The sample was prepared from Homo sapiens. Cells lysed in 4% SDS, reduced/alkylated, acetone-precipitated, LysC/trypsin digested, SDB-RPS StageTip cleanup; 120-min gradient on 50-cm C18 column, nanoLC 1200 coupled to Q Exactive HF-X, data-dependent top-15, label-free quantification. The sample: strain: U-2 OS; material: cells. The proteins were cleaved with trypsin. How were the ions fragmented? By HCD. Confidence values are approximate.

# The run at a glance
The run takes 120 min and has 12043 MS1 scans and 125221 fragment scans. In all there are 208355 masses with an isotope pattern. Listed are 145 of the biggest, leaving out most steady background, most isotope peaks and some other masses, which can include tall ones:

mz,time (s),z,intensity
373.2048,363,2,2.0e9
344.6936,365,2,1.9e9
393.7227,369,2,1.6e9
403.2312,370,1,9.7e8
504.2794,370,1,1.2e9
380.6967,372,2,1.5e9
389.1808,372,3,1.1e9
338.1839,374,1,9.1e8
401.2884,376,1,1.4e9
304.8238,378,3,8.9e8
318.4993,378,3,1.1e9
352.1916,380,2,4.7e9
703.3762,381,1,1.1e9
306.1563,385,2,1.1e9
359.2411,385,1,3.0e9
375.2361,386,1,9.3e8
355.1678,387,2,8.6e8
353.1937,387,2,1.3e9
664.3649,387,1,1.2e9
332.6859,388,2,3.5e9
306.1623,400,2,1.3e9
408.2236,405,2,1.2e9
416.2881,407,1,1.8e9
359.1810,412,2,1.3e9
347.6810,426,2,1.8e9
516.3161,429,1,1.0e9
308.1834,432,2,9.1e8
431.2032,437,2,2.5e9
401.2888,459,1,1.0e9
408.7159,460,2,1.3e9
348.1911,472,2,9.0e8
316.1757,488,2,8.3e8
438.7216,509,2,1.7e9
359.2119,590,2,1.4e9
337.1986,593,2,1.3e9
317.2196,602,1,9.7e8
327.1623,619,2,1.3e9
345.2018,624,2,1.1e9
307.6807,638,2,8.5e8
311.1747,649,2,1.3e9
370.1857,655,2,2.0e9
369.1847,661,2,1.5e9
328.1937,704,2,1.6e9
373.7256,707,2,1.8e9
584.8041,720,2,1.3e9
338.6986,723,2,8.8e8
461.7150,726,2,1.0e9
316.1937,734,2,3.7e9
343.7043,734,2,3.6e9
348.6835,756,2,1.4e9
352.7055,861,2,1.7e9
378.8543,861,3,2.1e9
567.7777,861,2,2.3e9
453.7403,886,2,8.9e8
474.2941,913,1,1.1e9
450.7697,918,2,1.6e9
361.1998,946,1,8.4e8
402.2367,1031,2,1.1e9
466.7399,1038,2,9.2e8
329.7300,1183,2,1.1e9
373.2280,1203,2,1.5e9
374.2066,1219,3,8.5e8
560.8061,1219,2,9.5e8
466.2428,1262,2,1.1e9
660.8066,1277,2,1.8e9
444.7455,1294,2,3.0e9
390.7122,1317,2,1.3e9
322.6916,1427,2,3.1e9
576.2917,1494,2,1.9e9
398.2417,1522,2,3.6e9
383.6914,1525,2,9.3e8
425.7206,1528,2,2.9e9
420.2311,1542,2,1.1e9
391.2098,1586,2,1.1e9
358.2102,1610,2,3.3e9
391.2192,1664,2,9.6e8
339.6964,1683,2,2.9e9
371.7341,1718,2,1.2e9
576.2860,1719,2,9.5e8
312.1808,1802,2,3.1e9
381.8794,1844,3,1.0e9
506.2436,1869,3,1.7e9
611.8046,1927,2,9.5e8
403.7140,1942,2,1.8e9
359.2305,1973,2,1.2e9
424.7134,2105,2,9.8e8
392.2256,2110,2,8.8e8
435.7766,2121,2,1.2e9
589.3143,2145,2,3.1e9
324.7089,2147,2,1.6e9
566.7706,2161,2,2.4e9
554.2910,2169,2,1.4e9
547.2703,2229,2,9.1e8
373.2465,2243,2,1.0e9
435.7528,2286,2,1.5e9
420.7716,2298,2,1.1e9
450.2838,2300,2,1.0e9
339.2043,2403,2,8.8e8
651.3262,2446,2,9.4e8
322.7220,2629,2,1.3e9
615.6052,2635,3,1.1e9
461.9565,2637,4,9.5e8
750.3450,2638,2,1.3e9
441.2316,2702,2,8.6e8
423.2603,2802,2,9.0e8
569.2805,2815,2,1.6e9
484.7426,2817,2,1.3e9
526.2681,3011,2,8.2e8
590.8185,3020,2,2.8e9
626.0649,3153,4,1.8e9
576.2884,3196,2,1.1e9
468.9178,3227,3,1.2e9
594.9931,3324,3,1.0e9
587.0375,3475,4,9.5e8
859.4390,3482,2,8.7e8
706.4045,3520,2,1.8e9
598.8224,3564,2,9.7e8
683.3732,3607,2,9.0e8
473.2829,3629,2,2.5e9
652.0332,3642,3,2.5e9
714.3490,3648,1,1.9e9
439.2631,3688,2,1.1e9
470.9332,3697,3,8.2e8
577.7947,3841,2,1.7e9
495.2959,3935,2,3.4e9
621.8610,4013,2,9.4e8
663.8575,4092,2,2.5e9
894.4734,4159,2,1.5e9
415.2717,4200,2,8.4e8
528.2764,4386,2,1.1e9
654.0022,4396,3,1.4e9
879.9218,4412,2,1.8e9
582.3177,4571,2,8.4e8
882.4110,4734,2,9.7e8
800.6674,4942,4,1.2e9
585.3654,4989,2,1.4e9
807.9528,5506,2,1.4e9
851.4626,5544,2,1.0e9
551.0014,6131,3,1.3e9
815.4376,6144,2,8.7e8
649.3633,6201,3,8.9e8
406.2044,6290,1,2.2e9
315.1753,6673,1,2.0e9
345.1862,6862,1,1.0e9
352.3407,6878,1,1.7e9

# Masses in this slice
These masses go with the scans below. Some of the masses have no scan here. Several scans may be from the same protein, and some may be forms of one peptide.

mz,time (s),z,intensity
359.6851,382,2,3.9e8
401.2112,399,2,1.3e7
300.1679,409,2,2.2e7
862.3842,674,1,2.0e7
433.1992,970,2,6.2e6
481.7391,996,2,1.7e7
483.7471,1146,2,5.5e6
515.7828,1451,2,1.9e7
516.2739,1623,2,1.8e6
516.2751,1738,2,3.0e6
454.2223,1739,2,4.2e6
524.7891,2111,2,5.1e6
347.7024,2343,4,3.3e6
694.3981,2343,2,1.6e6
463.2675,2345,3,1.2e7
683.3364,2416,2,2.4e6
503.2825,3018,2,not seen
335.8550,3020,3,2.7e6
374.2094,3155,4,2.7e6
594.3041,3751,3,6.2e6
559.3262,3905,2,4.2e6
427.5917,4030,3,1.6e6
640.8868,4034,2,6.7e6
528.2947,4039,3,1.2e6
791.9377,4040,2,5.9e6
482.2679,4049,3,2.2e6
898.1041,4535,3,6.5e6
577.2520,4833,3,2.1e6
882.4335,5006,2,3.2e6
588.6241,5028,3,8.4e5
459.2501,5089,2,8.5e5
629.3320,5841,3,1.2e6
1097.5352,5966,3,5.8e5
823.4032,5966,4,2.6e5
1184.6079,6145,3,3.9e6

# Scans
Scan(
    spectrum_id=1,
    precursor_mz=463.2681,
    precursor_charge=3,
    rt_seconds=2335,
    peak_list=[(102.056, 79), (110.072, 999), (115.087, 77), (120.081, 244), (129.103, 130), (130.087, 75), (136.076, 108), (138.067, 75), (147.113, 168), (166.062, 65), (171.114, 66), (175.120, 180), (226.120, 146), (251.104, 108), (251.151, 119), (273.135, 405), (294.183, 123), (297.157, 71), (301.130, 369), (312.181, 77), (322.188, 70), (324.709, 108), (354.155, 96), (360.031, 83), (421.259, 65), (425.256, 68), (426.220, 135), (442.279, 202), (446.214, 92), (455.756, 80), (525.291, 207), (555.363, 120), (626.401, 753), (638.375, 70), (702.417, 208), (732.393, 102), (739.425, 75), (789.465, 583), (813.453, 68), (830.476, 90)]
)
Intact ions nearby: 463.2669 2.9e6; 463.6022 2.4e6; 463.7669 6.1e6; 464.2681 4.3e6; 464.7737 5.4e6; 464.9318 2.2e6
Top candidate: LHAVVETLVNHR, 0.99
Source protein: Sorting nexin-1 (SNX1, Q13596)
Peaks accounted for: 102.056 = immonium E, 110.072 = immonium H, 175.120 = y1, 251.151 = b2, 312.181 = y2, 322.188 = b3, 421.259 = b4, 426.220 = y3, 525.291 = y4, 638.375 = y5, 739.425 = y6

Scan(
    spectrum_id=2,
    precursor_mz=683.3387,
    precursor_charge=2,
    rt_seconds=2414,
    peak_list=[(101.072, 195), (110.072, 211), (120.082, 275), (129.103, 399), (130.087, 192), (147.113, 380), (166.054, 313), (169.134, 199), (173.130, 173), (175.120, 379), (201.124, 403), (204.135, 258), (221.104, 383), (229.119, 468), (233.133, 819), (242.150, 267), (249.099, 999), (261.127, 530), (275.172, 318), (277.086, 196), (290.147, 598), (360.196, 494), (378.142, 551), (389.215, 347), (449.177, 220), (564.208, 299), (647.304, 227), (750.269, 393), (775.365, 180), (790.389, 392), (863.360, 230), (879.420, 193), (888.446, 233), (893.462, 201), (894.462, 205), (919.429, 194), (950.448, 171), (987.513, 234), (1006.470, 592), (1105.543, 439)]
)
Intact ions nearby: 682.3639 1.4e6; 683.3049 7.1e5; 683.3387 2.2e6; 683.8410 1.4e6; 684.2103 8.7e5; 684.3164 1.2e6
Top candidate: M[Oxidation]LVSEGDLTEQK, 0.99
Source protein: Sister chromatid cohesion protein PDS5 homolog A (PDS5A, Q29RF7)
Peaks accounted for: 101.072 = immonium Q, 129.103 = y1-18, 130.087 = y1-17, 147.113 = y1, 233.133 = a2, 261.127 = b2, 275.172 = y2, 360.196 = b3, 790.389 = y7, 1006.470 = y9, 1105.543 = y10

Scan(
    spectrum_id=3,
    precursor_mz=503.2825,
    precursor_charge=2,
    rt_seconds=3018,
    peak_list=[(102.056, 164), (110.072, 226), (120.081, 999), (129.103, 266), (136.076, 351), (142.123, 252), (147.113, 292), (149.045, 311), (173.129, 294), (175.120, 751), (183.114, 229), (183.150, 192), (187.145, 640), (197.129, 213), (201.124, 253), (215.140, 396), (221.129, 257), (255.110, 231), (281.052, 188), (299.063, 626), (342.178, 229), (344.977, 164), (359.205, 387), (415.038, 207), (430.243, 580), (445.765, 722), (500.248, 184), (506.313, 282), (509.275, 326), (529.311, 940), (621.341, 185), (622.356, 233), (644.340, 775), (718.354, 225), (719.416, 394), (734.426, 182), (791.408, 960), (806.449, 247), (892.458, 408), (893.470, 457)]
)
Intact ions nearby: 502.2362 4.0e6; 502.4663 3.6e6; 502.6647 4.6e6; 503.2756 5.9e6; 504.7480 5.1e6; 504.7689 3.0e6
Top candidate: DRIDAFLR, 0.99
Source protein: Nucleolar protein 6 (NOL6, Q9H6R4)
Peaks accounted for: 120.081 = immonium F, 175.120 = y1, 255.110 = b2-17, 359.205 = y6-17^2+, 445.765 = y7^2+, 500.248 = b4, 506.313 = y4, 621.341 = y5, 718.354 = b6, 734.426 = y6
Probably co-isolated: ITFDVAPSR (2+), giving 215.140 = b2, 430.243 = y4, 529.311 = y5, 644.340 = y6, 791.408 = y7, 892.458 = y8

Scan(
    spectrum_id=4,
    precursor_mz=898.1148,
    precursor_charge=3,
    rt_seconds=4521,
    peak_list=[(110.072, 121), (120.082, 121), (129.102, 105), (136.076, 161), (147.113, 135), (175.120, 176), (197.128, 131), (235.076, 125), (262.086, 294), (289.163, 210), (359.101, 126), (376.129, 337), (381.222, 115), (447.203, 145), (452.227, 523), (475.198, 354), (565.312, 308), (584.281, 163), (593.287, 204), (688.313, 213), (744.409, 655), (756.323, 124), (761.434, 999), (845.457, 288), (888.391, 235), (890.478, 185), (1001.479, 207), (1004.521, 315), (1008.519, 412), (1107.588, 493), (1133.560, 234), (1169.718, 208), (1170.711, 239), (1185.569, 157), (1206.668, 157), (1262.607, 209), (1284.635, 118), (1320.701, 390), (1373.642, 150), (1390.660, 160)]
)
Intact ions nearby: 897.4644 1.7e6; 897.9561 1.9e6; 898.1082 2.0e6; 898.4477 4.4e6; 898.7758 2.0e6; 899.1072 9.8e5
Top candidate: IFHDLDM[Oxidation]LTTVQEENEPVIYNR, 0.90
Source protein: Serine beta-lactamase-like protein LACTB, mitochondrial (LACTB, P83111)
Peaks accounted for: 110.072 = immonium H, 120.082 = immonium F, 136.076 = immonium Y, 175.120 = y1, 197.128 = int PV, 289.163 = y2, 381.222 = y6^2+, 452.227 = y3, 565.312 = y4, 593.287 = b10-18^2+, 744.409 = y6-17, 761.434 = y6, 888.391 = b7, 890.478 = y7, 1001.479 = b8, 1004.521 = y8, 1133.560 = y9, 1185.569 = b10-18, 1262.607 = y10, 1284.635 = b11-18, 1373.642 = y11-17, 1390.660 = y11

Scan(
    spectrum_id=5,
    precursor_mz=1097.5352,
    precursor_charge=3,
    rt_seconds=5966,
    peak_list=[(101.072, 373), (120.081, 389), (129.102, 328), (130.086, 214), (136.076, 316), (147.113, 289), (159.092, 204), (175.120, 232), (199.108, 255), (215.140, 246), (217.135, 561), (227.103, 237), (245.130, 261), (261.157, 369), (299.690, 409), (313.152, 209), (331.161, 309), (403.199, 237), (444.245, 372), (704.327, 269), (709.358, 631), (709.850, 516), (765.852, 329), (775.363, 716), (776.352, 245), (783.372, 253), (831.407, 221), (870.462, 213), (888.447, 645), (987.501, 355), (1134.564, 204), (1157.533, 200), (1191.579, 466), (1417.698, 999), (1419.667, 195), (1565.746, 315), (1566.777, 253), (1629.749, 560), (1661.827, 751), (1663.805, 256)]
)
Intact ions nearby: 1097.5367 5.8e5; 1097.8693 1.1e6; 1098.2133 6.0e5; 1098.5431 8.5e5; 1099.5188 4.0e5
Top candidate: TTQLIEM[Oxidation]LHADM[Oxidation]NVPFPEGFVIANDVDNK, 0.90
Source protein: RNA cytosine C(5)-methyltransferase NSUN2 (NSUN2, Q08J23)
Peaks accounted for: 101.072 = immonium Q, 120.081 = immonium F, 129.102 = y1-18, 130.086 = y1-17, 147.113 = y1, 199.108 = int PE-28, 217.135 = int PF-28, 227.103 = int PE, 245.130 = int PF, 261.157 = y2, 313.152 = b3-18, 331.161 = b3, 444.245 = b4, 704.327 = y6, 709.358 = y13^2+, 765.852 = b13^2+, 775.363 = y7, 831.407 = y15^2+, 888.447 = y8, 987.501 = y9, 1134.564 = y10, 1191.579 = y11, 1417.698 = y13, 1629.749 = b14, 1661.827 = y15

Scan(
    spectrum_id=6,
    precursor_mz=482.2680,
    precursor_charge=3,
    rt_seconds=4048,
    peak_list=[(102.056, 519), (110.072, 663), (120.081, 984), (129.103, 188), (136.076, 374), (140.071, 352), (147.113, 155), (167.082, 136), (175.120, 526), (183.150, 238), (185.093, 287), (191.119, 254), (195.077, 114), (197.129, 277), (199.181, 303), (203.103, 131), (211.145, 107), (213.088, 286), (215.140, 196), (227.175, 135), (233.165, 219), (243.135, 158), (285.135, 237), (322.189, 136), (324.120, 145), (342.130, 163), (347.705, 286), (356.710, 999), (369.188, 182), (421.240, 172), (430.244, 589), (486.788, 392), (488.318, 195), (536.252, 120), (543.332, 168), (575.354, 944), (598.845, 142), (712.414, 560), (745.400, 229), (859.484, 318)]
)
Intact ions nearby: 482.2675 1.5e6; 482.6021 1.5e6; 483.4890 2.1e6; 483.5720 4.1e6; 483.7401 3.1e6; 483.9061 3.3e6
Top candidate: ETEILFHSSLLR, 0.99
Source protein: Nucleolar protein 6 (NOL6, Q9H6R4)
Peaks accounted for: 102.056 = a1, 110.072 = immonium H, 120.081 = immonium F, 175.120 = y1, 199.181 = int IL-28, 203.103 = a2, 213.088 = b2-18, 215.140 = int EI-28, 227.175 = int IL, 243.135 = int EI, 285.135 = int FH, 342.130 = b3-18, 347.705 = y6-18^2+, 356.710 = y6^2+, 421.240 = y7-18^2+, 430.244 = y7^2+, 486.788 = y8^2+, 488.318 = y4, 543.332 = y9^2+, 575.354 = y5, 598.845 = y10-18^2+, 712.414 = y6, 859.484 = y7

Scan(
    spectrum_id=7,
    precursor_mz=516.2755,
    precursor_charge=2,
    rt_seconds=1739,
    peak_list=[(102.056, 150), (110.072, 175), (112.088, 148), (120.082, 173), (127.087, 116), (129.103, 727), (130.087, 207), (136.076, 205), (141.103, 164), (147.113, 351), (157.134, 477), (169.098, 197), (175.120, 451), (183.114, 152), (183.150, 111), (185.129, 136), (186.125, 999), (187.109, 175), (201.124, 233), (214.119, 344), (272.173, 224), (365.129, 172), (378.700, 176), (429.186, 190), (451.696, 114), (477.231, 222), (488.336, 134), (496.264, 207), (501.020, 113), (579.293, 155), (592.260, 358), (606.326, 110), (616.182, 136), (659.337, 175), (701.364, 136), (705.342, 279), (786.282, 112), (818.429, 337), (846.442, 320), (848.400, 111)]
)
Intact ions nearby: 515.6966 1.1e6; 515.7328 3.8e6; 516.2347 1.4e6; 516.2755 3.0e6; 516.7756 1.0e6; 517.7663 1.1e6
Top candidate: NVLLN[Deamidated]NSEK, 0.95
Source protein: RNA cytosine C(5)-methyltransferase NSUN2 (NSUN2, Q08J23)
Peaks accounted for: 102.056 = immonium E, 129.103 = y1-18, 130.087 = y1-17, 147.113 = y1, 186.125 = a2, 214.119 = b2, 477.231 = y4, 592.260 = y5, 705.342 = y6, 818.429 = y7

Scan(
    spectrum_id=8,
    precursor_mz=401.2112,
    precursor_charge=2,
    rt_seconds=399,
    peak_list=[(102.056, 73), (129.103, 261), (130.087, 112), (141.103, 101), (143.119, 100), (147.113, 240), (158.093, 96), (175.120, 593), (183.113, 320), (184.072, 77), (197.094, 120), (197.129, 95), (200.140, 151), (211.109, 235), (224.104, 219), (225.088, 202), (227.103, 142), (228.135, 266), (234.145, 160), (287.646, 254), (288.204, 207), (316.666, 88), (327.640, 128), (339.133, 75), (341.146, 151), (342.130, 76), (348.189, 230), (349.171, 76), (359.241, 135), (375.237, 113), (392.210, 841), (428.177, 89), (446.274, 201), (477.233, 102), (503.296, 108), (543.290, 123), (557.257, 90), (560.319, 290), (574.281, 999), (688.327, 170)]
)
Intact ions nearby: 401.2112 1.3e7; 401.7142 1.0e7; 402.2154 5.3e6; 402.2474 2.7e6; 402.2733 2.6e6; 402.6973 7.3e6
Top candidate: INPENSK, 0.99
Source protein: Nuclear migration protein nudC (NUDC, Q9Y266)
Peaks accounted for: 102.056 = immonium E, 129.103 = y1-18, 130.087 = y1-17, 147.113 = y1, 200.140 = a2, 211.109 = b2-17, 227.103 = int PE, 228.135 = b2, 234.145 = y2, 287.646 = y5^2+, 341.146 = int NPE, 348.189 = y3, 428.177 = int PENS, 477.233 = y4, 557.257 = y5-17, 574.281 = y5, 688.327 = y6

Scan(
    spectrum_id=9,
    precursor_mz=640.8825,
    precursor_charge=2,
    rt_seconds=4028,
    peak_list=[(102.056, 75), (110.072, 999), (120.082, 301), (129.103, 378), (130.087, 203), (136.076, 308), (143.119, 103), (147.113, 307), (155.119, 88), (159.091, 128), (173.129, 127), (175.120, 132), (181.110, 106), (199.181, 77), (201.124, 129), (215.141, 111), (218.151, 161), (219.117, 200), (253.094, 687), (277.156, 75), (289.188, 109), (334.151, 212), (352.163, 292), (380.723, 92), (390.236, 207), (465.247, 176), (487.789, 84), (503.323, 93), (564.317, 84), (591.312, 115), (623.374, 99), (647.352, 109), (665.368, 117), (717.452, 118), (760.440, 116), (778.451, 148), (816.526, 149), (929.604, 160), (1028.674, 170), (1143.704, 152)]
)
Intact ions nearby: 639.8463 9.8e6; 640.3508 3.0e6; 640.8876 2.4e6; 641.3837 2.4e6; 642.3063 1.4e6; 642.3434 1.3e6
Top candidate: HDVIVTIITAAK, 0.99
Source protein: Sister chromatid cohesion protein PDS5 homolog A (PDS5A, Q29RF7)
Peaks accounted for: 110.072 = immonium H, 129.103 = y1-18, 130.087 = y1-17, 147.113 = y1, 201.124 = y2-17, 215.141 = int TI, 218.151 = y2, 253.094 = b2, 289.188 = y3, 334.151 = b3-18, 352.163 = b3, 380.723 = b7-18^2+, 390.236 = y4, 465.247 = b4, 487.789 = b9-18^2+, 503.323 = y5, 564.317 = b5, 647.352 = b6-18, 665.368 = b6, 717.452 = y7, 760.440 = b7-18, 778.451 = b7, 816.526 = y8, 929.604 = y9, 1028.674 = y10, 1143.704 = y11

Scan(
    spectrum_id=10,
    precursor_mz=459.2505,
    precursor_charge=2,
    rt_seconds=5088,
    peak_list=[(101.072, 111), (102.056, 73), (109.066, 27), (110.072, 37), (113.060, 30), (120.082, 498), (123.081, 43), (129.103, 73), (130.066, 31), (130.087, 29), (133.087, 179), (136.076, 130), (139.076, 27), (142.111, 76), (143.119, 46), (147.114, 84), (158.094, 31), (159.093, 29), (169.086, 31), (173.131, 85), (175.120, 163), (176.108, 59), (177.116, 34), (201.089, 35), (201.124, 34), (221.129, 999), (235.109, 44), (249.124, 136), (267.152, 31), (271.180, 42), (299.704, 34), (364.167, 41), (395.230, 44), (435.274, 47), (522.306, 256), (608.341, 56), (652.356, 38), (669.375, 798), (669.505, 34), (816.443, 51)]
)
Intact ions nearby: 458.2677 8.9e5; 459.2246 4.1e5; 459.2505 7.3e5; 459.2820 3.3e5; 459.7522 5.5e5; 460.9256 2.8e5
Top candidate: TFFSFLR, 0.99
Source protein: Nuclear migration protein nudC (NUDC, Q9Y266)
Peaks accounted for: 120.082 = immonium F, 158.094 = y1-17, 175.120 = y1, 221.129 = a2, 235.109 = int FS, 249.124 = b2, 271.180 = y2-17, 435.274 = y3, 522.306 = y4, 669.375 = y5, 816.443 = y6

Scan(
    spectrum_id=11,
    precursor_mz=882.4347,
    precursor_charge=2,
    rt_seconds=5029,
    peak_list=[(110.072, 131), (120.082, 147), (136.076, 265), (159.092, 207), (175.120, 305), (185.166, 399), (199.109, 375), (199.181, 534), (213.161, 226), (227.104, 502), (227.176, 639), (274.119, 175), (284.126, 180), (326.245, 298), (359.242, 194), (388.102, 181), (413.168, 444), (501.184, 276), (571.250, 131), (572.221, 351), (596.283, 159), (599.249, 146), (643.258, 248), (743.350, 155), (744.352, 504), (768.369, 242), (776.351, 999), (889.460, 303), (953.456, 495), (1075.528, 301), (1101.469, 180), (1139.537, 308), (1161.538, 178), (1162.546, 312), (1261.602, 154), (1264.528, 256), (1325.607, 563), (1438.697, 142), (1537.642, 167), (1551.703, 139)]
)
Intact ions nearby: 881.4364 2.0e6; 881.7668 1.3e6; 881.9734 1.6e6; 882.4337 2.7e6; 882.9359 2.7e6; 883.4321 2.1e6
Top candidate: IVPEGEWGQFM[Oxidation]DALR, 0.99
Source protein: RNA cytosine C(5)-methyltransferase NSUN2 (NSUN2, Q08J23)
Peaks accounted for: 120.082 = immonium F, 159.092 = immonium W, 175.120 = y1, 185.166 = a2, 213.161 = b2, 284.126 = int PEG, 359.242 = y3, 413.168 = int PEGE, 599.249 = int PEGEW, 744.352 = y13-64^2+, 768.369 = y6, 776.351 = y13^2+, 889.460 = y8-64, 953.456 = y8, 1139.537 = y9, 1261.602 = y11-64, 1325.607 = y11, 1551.703 = y13
Probably co-isolated: LISWYDNEFGYSNR (2+), giving 227.176 = b2, 596.283 = y5, 743.350 = y6, 1101.469 = y9, 1264.528 = y10, 1537.642 = y12

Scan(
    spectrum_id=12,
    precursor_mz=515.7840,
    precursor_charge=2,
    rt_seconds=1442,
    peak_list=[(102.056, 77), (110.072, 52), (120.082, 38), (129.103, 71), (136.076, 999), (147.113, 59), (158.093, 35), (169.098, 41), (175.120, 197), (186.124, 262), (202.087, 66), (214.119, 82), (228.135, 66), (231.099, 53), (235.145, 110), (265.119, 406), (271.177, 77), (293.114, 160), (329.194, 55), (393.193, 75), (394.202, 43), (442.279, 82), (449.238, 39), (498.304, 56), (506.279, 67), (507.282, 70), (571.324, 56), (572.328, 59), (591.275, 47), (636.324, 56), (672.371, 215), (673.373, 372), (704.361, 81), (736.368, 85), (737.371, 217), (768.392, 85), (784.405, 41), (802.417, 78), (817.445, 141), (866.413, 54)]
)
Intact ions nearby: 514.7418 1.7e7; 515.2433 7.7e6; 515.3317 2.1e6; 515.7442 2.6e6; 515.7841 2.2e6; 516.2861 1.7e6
Relative to scan 7, the neutral mass is about 0.98 Da lighter. Shared peaks include that scan's b2 and y1. Moved by the same mass: scan 7's y5 to 591.275, y6 to 704.361, y7 to 817.445.
Top candidate: NVLLNNSEK, 0.90
Source protein: RNA cytosine C(5)-methyltransferase NSUN2 (NSUN2, Q08J23)
Peaks accounted for: 102.056 = immonium E, 129.103 = y1-18, 147.113 = y1, 186.124 = a2, 214.119 = b2, 591.275 = y5, 704.361 = y6, 817.445 = y7

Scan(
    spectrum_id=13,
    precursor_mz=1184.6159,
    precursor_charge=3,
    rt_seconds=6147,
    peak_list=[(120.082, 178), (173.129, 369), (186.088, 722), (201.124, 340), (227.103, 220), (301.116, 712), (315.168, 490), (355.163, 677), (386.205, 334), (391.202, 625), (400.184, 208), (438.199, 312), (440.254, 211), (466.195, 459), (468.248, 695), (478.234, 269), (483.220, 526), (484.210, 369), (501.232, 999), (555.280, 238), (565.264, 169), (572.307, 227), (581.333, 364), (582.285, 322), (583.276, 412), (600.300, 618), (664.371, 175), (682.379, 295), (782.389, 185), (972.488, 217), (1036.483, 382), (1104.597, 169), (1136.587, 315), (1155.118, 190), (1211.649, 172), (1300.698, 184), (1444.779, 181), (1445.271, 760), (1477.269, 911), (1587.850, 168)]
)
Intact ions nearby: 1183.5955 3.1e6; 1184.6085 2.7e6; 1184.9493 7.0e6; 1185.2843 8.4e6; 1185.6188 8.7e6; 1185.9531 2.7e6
Top candidate: SLNADVPEQLITPLVSLGHISM[Oxidation]LAPDQFASPM[Oxidation]K, 0.90
Source protein: Sister chromatid cohesion protein PDS5 homolog A (PDS5A, Q29RF7)
Peaks accounted for: 120.082 = immonium F, 173.129 = a2, 186.088 = int NA, 201.124 = b2, 227.103 = int PE, 301.116 = int NAD, 315.168 = b3, 355.163 = int PEQ, 386.205 = b4, 391.202 = y3, 400.184 = int NADV, 468.248 = int PEQL, 478.234 = y4, 483.220 = b5-18, 484.210 = b5-17, 501.232 = b5, 572.307 = a6, 581.333 = int PEQLI, 582.285 = b6-18, 583.276 = b6-17, 600.300 = b6, 682.379 = int PEQLIT, 972.488 = y9-64, 1036.483 = y9

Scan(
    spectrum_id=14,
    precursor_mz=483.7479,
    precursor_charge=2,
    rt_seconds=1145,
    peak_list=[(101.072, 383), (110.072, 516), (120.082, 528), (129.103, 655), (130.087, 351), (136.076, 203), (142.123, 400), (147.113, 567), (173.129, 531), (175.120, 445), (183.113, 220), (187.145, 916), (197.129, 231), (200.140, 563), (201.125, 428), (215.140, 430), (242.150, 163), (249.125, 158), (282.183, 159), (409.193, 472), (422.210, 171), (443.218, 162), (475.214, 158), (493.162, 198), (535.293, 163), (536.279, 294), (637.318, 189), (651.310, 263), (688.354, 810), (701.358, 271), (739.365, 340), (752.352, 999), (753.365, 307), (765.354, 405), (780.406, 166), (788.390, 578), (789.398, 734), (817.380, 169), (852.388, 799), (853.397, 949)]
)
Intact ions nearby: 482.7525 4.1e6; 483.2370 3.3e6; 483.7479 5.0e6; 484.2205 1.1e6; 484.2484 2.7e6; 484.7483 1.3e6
Top candidate: ITTDEM[Oxidation]IK, 0.99
Source protein: Sister chromatid cohesion protein PDS5 homolog A (PDS5A, Q29RF7)
Peaks accounted for: 129.103 = y1-18, 130.087 = y1-17, 147.113 = y1, 187.145 = a2, 197.129 = b2-18, 215.140 = b2, 493.162 = int TDEM[Oxidation], 536.279 = y4, 651.310 = y5, 688.354 = y6-64, 752.352 = y6, 789.398 = y7-64, 853.397 = y7

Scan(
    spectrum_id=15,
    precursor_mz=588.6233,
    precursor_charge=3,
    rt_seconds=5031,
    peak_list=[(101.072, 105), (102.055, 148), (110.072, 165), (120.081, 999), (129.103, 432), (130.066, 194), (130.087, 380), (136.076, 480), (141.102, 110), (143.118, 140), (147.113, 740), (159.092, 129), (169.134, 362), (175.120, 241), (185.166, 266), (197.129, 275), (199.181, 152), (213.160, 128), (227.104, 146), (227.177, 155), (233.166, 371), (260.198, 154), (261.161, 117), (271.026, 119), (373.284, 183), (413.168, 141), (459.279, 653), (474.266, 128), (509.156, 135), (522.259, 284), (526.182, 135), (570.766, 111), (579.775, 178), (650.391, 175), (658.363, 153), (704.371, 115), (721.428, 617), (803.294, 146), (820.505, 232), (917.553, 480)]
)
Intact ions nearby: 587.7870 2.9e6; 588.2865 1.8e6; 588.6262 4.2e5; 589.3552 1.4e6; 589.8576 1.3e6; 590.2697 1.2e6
Top candidate: IVPEGEWGQFM[Oxidation]DALR, 0.60
Source protein: RNA cytosine C(5)-methyltransferase NSUN2 (NSUN2, Q08J23), if the peptide is right
Peaks accounted for: 101.072 = immonium Q, 102.055 = immonium E, 120.081 = immonium F, 159.092 = immonium W, 175.120 = y1, 185.166 = a2, 213.160 = b2, 474.266 = y4, 704.371 = y6-64

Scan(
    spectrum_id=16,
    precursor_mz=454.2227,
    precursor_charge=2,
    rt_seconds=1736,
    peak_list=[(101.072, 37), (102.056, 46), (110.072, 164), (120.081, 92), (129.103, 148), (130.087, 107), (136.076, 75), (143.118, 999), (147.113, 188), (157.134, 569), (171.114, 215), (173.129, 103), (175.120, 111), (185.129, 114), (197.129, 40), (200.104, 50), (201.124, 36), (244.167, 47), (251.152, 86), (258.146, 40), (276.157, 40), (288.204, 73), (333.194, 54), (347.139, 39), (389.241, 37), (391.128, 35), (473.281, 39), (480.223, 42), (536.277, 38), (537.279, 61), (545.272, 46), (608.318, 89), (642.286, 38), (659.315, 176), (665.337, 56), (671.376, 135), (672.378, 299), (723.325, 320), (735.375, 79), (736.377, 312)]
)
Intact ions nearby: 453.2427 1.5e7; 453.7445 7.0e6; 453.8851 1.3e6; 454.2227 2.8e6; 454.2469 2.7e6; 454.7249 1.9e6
Top candidate: ALNEM[Oxidation]WK, 0.99
Source protein: Sister chromatid cohesion protein PDS5 homolog A (PDS5A, Q29RF7) (or a close relative)
Peaks accounted for: 102.056 = immonium E, 129.103 = y1-18, 130.087 = y1-17, 147.113 = y1, 157.134 = a2, 185.129 = b2, 333.194 = y2, 391.128 = int NEM[Oxidation], 545.272 = y4-64, 659.315 = y5-64

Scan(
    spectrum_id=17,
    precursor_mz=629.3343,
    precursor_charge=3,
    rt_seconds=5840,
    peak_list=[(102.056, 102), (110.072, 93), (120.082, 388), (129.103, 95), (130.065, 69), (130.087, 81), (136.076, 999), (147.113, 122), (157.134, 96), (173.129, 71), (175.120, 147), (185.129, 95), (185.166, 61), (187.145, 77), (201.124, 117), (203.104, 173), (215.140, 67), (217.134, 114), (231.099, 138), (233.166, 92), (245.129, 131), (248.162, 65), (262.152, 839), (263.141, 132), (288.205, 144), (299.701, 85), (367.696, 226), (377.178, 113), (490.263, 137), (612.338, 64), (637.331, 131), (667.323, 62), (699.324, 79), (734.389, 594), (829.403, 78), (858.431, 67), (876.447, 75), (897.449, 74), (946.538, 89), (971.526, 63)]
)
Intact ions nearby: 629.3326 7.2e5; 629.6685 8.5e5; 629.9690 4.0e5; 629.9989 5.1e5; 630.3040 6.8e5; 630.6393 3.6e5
Top candidate: LAQEGIYTLYPFIN[Deamidated]SR, 0.99
Source protein: RNA cytosine C(5)-methyltransferase NSUN2 (NSUN2, Q08J23)
Peaks accounted for: 102.056 = immonium E, 120.082 = immonium F, 136.076 = immonium Y, 157.134 = a2, 175.120 = y1, 185.129 = b2, 187.145 = int TL-28, 215.140 = int TL, 217.134 = int PF-28, 245.129 = int PF, 262.152 = y2, 367.696 = y6^2+, 377.178 = y3, 490.263 = y4, 612.338 = b6, 637.331 = y5, 734.389 = y6, 858.431 = b8-18, 876.447 = b8, 897.449 = y7, 971.526 = b9-18

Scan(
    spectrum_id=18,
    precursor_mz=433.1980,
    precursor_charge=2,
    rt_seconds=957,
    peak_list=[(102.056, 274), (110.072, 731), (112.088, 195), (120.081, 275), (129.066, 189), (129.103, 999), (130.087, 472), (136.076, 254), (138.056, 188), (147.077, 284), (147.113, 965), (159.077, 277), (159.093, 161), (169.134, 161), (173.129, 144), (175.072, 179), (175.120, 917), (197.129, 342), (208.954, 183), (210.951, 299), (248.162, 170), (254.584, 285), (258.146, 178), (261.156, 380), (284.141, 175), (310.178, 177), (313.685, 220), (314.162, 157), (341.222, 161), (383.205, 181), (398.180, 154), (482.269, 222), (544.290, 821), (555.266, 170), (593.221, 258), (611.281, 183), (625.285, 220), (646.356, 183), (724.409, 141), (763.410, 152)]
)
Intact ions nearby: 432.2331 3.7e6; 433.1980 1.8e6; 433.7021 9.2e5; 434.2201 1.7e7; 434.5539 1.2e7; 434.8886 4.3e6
Top candidate: SSM[Oxidation]PWNK, 0.98
Source protein: RNA cytosine C(5)-methyltransferase NSUN2 (NSUN2, Q08J23)
Peaks accounted for: 129.103 = y1-18, 130.087 = y1-17, 147.077 = a2, 147.113 = y1, 159.093 = immonium W, 175.072 = b2, 261.156 = y2, 398.180 = int PWN, 544.290 = y4

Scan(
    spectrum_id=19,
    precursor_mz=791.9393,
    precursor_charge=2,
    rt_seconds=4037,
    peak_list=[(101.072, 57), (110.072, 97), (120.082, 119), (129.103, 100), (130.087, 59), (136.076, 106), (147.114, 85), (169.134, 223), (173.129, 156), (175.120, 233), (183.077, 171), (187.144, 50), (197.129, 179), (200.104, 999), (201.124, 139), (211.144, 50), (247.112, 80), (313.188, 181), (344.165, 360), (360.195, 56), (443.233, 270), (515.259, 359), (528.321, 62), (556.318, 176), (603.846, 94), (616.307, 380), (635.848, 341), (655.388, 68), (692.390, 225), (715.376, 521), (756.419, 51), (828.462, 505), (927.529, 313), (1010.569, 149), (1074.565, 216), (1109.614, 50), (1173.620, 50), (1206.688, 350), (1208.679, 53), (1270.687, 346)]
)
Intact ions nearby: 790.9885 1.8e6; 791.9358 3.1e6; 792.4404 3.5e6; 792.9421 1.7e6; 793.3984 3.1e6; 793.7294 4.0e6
Top candidate: AQLPVM[Oxidation]VIVTPQDR, 0.99
Source protein: Nucleolar protein 6 (NOL6, Q9H6R4)
Peaks accounted for: 101.072 = immonium Q, 169.134 = int PV-28, 173.129 = int VT-28, 175.120 = y1, 183.077 = b2-17, 197.129 = int PV, 200.104 = b2, 201.124 = int VT, 211.144 = int LP, 247.112 = int VM[Oxidation], 313.188 = b3, 344.165 = int PVM[Oxidation], 360.195 = int M[Oxidation]VI, 443.233 = int PVM[Oxidation]V, 515.259 = y4, 556.318 = int PVM[Oxidation]VI, 603.846 = y11-64^2+, 616.307 = y5, 635.848 = y11^2+, 655.388 = int PVM[Oxidation]VIV, 692.390 = y12^2+, 715.376 = y6, 756.419 = y13^2+, 828.462 = y7, 927.529 = y8, 1010.569 = y9-64, 1074.565 = y9, 1206.688 = y11-64, 1270.687 = y11

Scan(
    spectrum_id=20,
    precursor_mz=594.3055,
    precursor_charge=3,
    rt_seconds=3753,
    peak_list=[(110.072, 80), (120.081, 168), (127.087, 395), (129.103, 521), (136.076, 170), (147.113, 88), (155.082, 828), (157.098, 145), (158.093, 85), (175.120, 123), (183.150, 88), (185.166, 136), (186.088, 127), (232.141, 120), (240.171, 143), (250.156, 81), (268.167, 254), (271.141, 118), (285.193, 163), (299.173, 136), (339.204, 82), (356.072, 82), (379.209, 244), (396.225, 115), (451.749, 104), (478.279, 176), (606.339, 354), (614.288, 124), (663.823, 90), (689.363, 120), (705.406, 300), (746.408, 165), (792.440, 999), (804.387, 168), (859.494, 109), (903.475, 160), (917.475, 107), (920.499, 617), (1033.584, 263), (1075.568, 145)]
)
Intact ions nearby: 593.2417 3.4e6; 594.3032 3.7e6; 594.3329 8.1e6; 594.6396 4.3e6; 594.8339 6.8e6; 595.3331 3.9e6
Top candidate: GVNAIVYM[Oxidation]IDAADREK, 0.99
Source protein: ADP-ribosylation factor-like protein 8B (ARL8B, Q9NVJ2)
Peaks accounted for: 129.103 = a2, 136.076 = immonium Y, 147.113 = y1, 157.098 = b2, 271.141 = b3, 614.288 = y10^2+, 663.823 = y11^2+, 689.363 = y6, 804.387 = y7, 917.475 = y8
Probably co-isolated: GPLQSVQVFGR (2+), giving 155.082 = b2, 175.120 = y1, 232.141 = y2, 268.167 = b3, 379.209 = y3, 396.225 = b4, 478.279 = y4, 606.339 = y5, 705.406 = y6, 792.440 = y7, 920.499 = y8, 1033.584 = y9

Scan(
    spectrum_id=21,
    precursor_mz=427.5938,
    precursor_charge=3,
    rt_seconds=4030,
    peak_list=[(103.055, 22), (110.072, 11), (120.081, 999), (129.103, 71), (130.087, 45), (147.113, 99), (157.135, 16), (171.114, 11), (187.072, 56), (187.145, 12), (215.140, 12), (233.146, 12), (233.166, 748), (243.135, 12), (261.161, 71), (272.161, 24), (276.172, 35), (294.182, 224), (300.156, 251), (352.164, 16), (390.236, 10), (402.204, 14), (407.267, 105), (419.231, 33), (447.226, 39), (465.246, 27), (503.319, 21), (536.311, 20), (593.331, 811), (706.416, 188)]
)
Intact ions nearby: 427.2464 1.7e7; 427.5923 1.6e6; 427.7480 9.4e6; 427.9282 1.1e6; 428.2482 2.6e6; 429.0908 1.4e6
The same neutral mass as scan 9, in a different charge state and at about the same time. Recurring here: scan 9's b3, b4, y1, y4 and y5.
Top candidate: HDVIVTIITAAK, 0.90
Source protein: Sister chromatid cohesion protein PDS5 homolog A (PDS5A, Q29RF7)
Peaks accounted for: 110.072 = immonium H, 129.103 = y1-18, 130.087 = y1-17, 147.113 = y1, 272.161 = y3-17, 352.164 = b3, 390.236 = y4, 465.246 = b4, 503.319 = y5

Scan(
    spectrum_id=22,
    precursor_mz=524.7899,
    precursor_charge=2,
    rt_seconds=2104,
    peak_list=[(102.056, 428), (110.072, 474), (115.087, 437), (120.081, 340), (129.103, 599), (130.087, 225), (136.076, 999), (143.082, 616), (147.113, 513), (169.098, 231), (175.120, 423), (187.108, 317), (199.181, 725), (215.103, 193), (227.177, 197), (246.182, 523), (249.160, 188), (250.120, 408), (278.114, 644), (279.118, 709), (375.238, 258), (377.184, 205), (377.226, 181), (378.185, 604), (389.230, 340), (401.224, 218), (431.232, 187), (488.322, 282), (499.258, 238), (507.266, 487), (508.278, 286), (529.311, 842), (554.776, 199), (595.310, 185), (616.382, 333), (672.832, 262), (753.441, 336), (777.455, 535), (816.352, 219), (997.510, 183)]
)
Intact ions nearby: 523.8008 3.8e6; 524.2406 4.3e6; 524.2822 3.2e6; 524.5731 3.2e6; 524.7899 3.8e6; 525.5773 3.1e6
Top candidate: AAEPGYLVTK, 0.90
Source protein: Protocadherin beta-4 (PCDHB4, Q9Y5E5) (or a close relative)
Peaks accounted for: 102.056 = immonium E, 115.087 = a2, 129.103 = y1-18, 130.087 = y1-17, 136.076 = immonium Y, 143.082 = b2, 147.113 = y1, 389.230 = y7^2+, 431.232 = int PGYL, 777.455 = y7

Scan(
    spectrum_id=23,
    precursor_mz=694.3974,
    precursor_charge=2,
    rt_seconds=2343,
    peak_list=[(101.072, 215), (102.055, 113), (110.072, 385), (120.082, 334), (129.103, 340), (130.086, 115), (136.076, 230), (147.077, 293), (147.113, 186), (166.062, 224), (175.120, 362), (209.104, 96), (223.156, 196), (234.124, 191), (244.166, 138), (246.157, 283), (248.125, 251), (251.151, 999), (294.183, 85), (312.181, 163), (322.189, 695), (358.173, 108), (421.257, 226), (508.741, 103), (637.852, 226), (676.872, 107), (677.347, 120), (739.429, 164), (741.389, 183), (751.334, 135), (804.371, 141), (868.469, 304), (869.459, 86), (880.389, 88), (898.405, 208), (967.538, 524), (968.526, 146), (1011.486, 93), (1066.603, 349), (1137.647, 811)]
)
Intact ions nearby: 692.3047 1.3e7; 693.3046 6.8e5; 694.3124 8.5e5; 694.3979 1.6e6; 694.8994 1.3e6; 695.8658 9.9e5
Same neutral mass as scan 1, at another charge and at about the same time. Shared peaks include scan 1's b2, b3, b4, y1, y2 and y6.
Top candidate: LHAVVETLVNHR, 0.99
Source protein: Sorting nexin-1 (SNX1, Q13596)
Peaks accounted for: 102.055 = immonium E, 110.072 = immonium H, 175.120 = y1, 209.104 = int HA, 223.156 = a2, 251.151 = b2, 312.181 = y2, 322.189 = b3, 421.257 = b4, 637.852 = y11^2+, 739.429 = y6, 868.469 = y7, 967.538 = y8, 1066.603 = y9, 1137.647 = y10

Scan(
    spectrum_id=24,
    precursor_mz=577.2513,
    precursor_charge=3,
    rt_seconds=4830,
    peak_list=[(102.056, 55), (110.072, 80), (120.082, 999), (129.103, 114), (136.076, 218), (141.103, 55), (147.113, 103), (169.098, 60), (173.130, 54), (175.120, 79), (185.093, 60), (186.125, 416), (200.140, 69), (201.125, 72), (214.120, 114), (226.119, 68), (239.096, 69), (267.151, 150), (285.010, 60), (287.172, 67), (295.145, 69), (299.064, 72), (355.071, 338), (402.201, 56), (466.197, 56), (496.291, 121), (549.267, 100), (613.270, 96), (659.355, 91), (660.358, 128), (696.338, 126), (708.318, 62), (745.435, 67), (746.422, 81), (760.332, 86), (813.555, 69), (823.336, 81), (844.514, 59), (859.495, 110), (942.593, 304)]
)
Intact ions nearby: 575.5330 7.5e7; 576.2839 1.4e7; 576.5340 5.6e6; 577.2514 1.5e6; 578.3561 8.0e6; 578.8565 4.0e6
Top candidate: DPPHNN[Deamidated]FFFFDGM[Oxidation]K, 0.40 or DPPHN[Deamidated]NFFFFDGM[Oxidation]K, 0.35
Source protein: SUMO-activating enzyme subunit 1 (SAE1, Q9UBE0), if the peptide is right
Fragments explained for the leading candidate: 110.072 = immonium H, 120.082 = immonium F, 129.103 = y1-18, 147.113 = y1, 185.093 = a2, 287.172 = y3-64, 402.201 = y4-64, 466.197 = y4, 549.267 = y5-64, 613.270 = y5, 696.338 = y6-64, 760.332 = y6, 823.336 = b7

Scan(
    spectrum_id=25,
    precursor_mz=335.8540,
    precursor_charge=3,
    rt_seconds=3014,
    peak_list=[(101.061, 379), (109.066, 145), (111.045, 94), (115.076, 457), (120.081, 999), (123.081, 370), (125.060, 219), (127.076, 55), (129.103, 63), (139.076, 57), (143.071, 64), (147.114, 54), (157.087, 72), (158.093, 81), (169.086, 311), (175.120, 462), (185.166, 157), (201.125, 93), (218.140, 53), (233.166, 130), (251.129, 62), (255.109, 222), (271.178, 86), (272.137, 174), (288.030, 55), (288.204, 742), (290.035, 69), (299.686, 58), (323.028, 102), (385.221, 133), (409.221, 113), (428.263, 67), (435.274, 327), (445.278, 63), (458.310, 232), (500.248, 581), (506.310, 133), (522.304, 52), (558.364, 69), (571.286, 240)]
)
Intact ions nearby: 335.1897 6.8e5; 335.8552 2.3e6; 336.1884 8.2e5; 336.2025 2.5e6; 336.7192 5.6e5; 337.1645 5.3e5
Same neutral mass as scan 3, at another charge and at about the same time. The peaks in common include that scan's b4, y1 and y4.
Top candidate: DRIDAFLR, 0.99
Source protein: Nucleolar protein 6 (NOL6, Q9H6R4)
Peaks accounted for: 120.081 = immonium F, 158.093 = y1-17, 175.120 = y1, 218.140 = y3^2+, 255.109 = b2-17, 271.178 = y2-17, 272.137 = b2, 288.204 = y2, 385.221 = b3, 435.274 = y3, 500.248 = b4, 506.310 = y4, 571.286 = b5

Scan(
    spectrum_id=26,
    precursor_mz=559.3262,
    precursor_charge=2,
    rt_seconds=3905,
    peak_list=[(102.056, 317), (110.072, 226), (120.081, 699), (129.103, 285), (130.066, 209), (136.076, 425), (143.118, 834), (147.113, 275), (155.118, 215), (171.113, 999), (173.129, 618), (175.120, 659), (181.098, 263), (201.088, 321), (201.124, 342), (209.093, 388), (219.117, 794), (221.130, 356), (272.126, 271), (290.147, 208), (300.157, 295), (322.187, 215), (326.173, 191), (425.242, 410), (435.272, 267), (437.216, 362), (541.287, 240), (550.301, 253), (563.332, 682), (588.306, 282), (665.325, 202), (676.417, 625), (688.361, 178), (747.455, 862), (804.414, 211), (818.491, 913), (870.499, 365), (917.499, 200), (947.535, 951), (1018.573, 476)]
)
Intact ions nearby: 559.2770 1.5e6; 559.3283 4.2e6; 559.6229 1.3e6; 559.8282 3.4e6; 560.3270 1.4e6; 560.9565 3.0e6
Top candidate: VAEAAIQIFR, 0.99
Source protein: Sister chromatid cohesion protein PDS5 homolog A (PDS5A, Q29RF7)
Peaks accounted for: 102.056 = immonium E, 120.081 = immonium F, 143.118 = a2, 171.113 = b2, 175.120 = y1, 201.088 = int AE, 272.126 = int AEA, 300.157 = b3, 322.187 = y2, 435.272 = y3, 563.332 = y4, 676.417 = y5, 747.455 = y6, 818.491 = y7, 947.535 = y8, 1018.573 = y9

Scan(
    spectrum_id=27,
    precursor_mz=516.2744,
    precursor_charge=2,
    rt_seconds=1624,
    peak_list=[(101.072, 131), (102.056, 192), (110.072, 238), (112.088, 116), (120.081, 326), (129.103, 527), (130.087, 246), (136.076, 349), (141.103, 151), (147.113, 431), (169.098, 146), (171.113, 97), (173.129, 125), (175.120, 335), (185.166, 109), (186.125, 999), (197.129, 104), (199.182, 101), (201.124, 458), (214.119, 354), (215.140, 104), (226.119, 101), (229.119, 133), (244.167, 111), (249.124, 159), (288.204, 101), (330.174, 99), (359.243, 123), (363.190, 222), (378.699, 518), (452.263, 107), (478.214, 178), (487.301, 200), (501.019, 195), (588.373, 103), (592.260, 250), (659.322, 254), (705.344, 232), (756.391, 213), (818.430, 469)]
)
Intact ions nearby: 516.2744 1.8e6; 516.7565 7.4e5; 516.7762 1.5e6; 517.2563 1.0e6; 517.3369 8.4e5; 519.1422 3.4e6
Same precursor as scan 7, but 2 min earlier. A modification may sit on another residue here, which would move the fragments between the two sites. Shared peaks include that scan's b2, y1, y5, y6 and y7.
Top candidate: NVLLNN[Deamidated]SEK, 0.95
Source protein: RNA cytosine C(5)-methyltransferase NSUN2 (NSUN2, Q08J23)
Peaks accounted for: 102.056 = immonium E, 129.103 = y1-18, 130.087 = y1-17, 147.113 = y1, 186.125 = a2, 214.119 = b2, 363.190 = y3, 478.214 = y4, 592.260 = y5, 705.344 = y6, 756.391 = b7, 818.430 = y7

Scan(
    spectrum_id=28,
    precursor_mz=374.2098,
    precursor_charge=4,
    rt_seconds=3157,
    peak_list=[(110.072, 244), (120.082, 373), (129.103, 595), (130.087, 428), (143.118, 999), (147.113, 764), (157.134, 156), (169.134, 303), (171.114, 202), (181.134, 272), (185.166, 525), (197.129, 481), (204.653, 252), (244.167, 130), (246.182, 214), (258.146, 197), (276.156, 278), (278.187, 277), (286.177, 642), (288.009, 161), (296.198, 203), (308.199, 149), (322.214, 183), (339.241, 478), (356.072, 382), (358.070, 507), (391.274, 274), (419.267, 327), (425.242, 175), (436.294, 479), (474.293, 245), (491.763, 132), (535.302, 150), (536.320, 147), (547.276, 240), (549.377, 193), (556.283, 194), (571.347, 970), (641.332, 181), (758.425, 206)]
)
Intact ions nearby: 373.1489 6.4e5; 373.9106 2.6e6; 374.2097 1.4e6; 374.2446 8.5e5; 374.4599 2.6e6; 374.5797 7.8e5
Top candidate: VLGIESHHDFLVK, 0.99
Source protein: Armadillo repeat-containing X-linked protein 3 (ARMCX3, Q9UH62)
Peaks accounted for: 110.072 = immonium H, 120.082 = immonium F, 129.103 = y1-18, 130.087 = y1-17, 147.113 = y1, 185.166 = a2, 246.182 = y2, 491.763 = y8^2+, 547.276 = y9-18^2+, 556.283 = y9^2+, 641.332 = y11^2+, 758.425 = y6

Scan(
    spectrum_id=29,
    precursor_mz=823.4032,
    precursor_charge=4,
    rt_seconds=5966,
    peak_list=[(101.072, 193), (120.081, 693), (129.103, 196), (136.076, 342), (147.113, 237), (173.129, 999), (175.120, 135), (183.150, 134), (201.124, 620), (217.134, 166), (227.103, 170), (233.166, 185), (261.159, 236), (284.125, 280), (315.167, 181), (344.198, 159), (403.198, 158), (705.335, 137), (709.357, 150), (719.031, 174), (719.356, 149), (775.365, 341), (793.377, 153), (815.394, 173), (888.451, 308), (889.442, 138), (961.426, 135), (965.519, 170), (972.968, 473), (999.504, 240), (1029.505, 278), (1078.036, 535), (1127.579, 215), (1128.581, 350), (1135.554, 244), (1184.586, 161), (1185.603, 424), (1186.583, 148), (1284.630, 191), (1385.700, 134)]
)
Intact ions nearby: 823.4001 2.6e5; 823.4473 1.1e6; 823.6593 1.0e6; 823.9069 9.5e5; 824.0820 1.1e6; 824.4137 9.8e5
Same neutral mass as scan 5, at another charge and at about the same time. Shared peaks include that scan's y1, y2, y7, y8 and y13^2+.
Top candidate: TTQLIEM[Oxidation]LHADM[Oxidation]NVPFPEGFVIANDVDNK, 0.60
Source protein: RNA cytosine C(5)-methyltransferase NSUN2 (NSUN2, Q08J23), if the peptide is right
Peaks accounted for: 101.072 = immonium Q, 120.081 = immonium F, 129.103 = y1-18, 147.113 = y1, 261.159 = y2, 284.125 = int PEG, 344.198 = int VPF, 709.357 = y13^2+, 775.365 = y7, 815.394 = b14^2+, 888.451 = y8

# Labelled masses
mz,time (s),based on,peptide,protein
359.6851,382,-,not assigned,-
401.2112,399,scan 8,INPENSK,NUDC
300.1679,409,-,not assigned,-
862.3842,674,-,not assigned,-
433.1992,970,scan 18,SSM[Oxidation]PWNK,NSUN2
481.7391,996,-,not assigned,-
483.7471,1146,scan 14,ITTDEM[Oxidation]IK,PDS5A
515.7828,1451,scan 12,NVLLNNSEK,NSUN2
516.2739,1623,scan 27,NVLLNN[Deamidated]SEK,NSUN2
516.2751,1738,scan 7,NVLLN[Deamidated]NSEK,NSUN2
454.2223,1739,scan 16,ALNEM[Oxidation]WK,PDS5A (or a close relative)
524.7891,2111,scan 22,AAEPGYLVTK,PCDHB4 (or a close relative)
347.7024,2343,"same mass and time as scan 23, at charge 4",LHAVVETLVNHR,SNX1
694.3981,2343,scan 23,LHAVVETLVNHR,SNX1
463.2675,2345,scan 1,LHAVVETLVNHR,SNX1
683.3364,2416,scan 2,M[Oxidation]LVSEGDLTEQK,PDS5A
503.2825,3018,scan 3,DRIDAFLR,NOL6
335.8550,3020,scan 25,DRIDAFLR,NOL6
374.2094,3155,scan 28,VLGIESHHDFLVK,ARMCX3
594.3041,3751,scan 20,GVNAIVYM[Oxidation]IDAADREK,ARL8B
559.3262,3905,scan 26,VAEAAIQIFR,PDS5A
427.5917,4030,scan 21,HDVIVTIITAAK,PDS5A
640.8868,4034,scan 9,HDVIVTIITAAK,PDS5A
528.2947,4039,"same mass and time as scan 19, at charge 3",AQLPVM[Oxidation]VIVTPQDR,NOL6
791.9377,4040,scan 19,AQLPVM[Oxidation]VIVTPQDR,NOL6
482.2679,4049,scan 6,ETEILFHSSLLR,NOL6
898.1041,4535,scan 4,IFHDLDM[Oxidation]LTTVQEENEPVIYNR,LACTB
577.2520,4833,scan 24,DPPHNN[Deamidated]FFFFDGM[Oxidation]K (only a guess),"SAE1, if the peptide is right"
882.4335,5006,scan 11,IVPEGEWGQFM[Oxidation]DALR,NSUN2
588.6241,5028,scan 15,IVPEGEWGQFM[Oxidation]DALR (uncertain),"NSUN2, if the peptide is right"
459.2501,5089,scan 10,TFFSFLR,NUDC
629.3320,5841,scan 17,LAQEGIYTLYPFIN[Deamidated]SR,NSUN2
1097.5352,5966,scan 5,TTQLIEM[Oxidation]LHADM[Oxidation]NVPFPEGFVIANDVDNK,NSUN2
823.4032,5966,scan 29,TTQLIEM[Oxidation]LHADM[Oxidation]NVPFPEGFVIANDVDNK (uncertain),"NSUN2, if the peptide is right"
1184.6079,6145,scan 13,SLNADVPEQLITPLVSLGHISM[Oxidation]LAPDQFASPM[Oxidation]K,PDS5A

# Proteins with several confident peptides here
- Scans 2, 9, 13, 14, 16, 21 and 26: 6 peptides of Sister chromatid cohesion protein PDS5 homolog A (PDS5A, Q29RF7). These scans cover residues 36-43, 378-389, 501-507, 694-703, 764-796 and 867-878 of its 1337 residues. 1 of the peptides could also come from a close relative.
- Scans 3, 6, 19 and 25: 3 peptides of Nucleolar protein 6 (NOL6, Q9H6R4). These scans cover residues 74-85, 103-110 and 942-955 of its 1146 residues.
- Scans 5, 7, 11, 12, 17, 18 and 27: 5 peptides of RNA cytosine C(5)-methyltransferase NSUN2 (NSUN2, Q08J23). These scans cover residues 57-71, 191-219, 431-437, 569-577 and 603-618 of its 767 residues. Scans 15 and 29 may belong here too.
- Scans 8 and 10: 2 peptides of Nuclear migration protein nudC (NUDC, Q9Y266). These scans cover residues 31-37 and 269-275 of its 331 residues.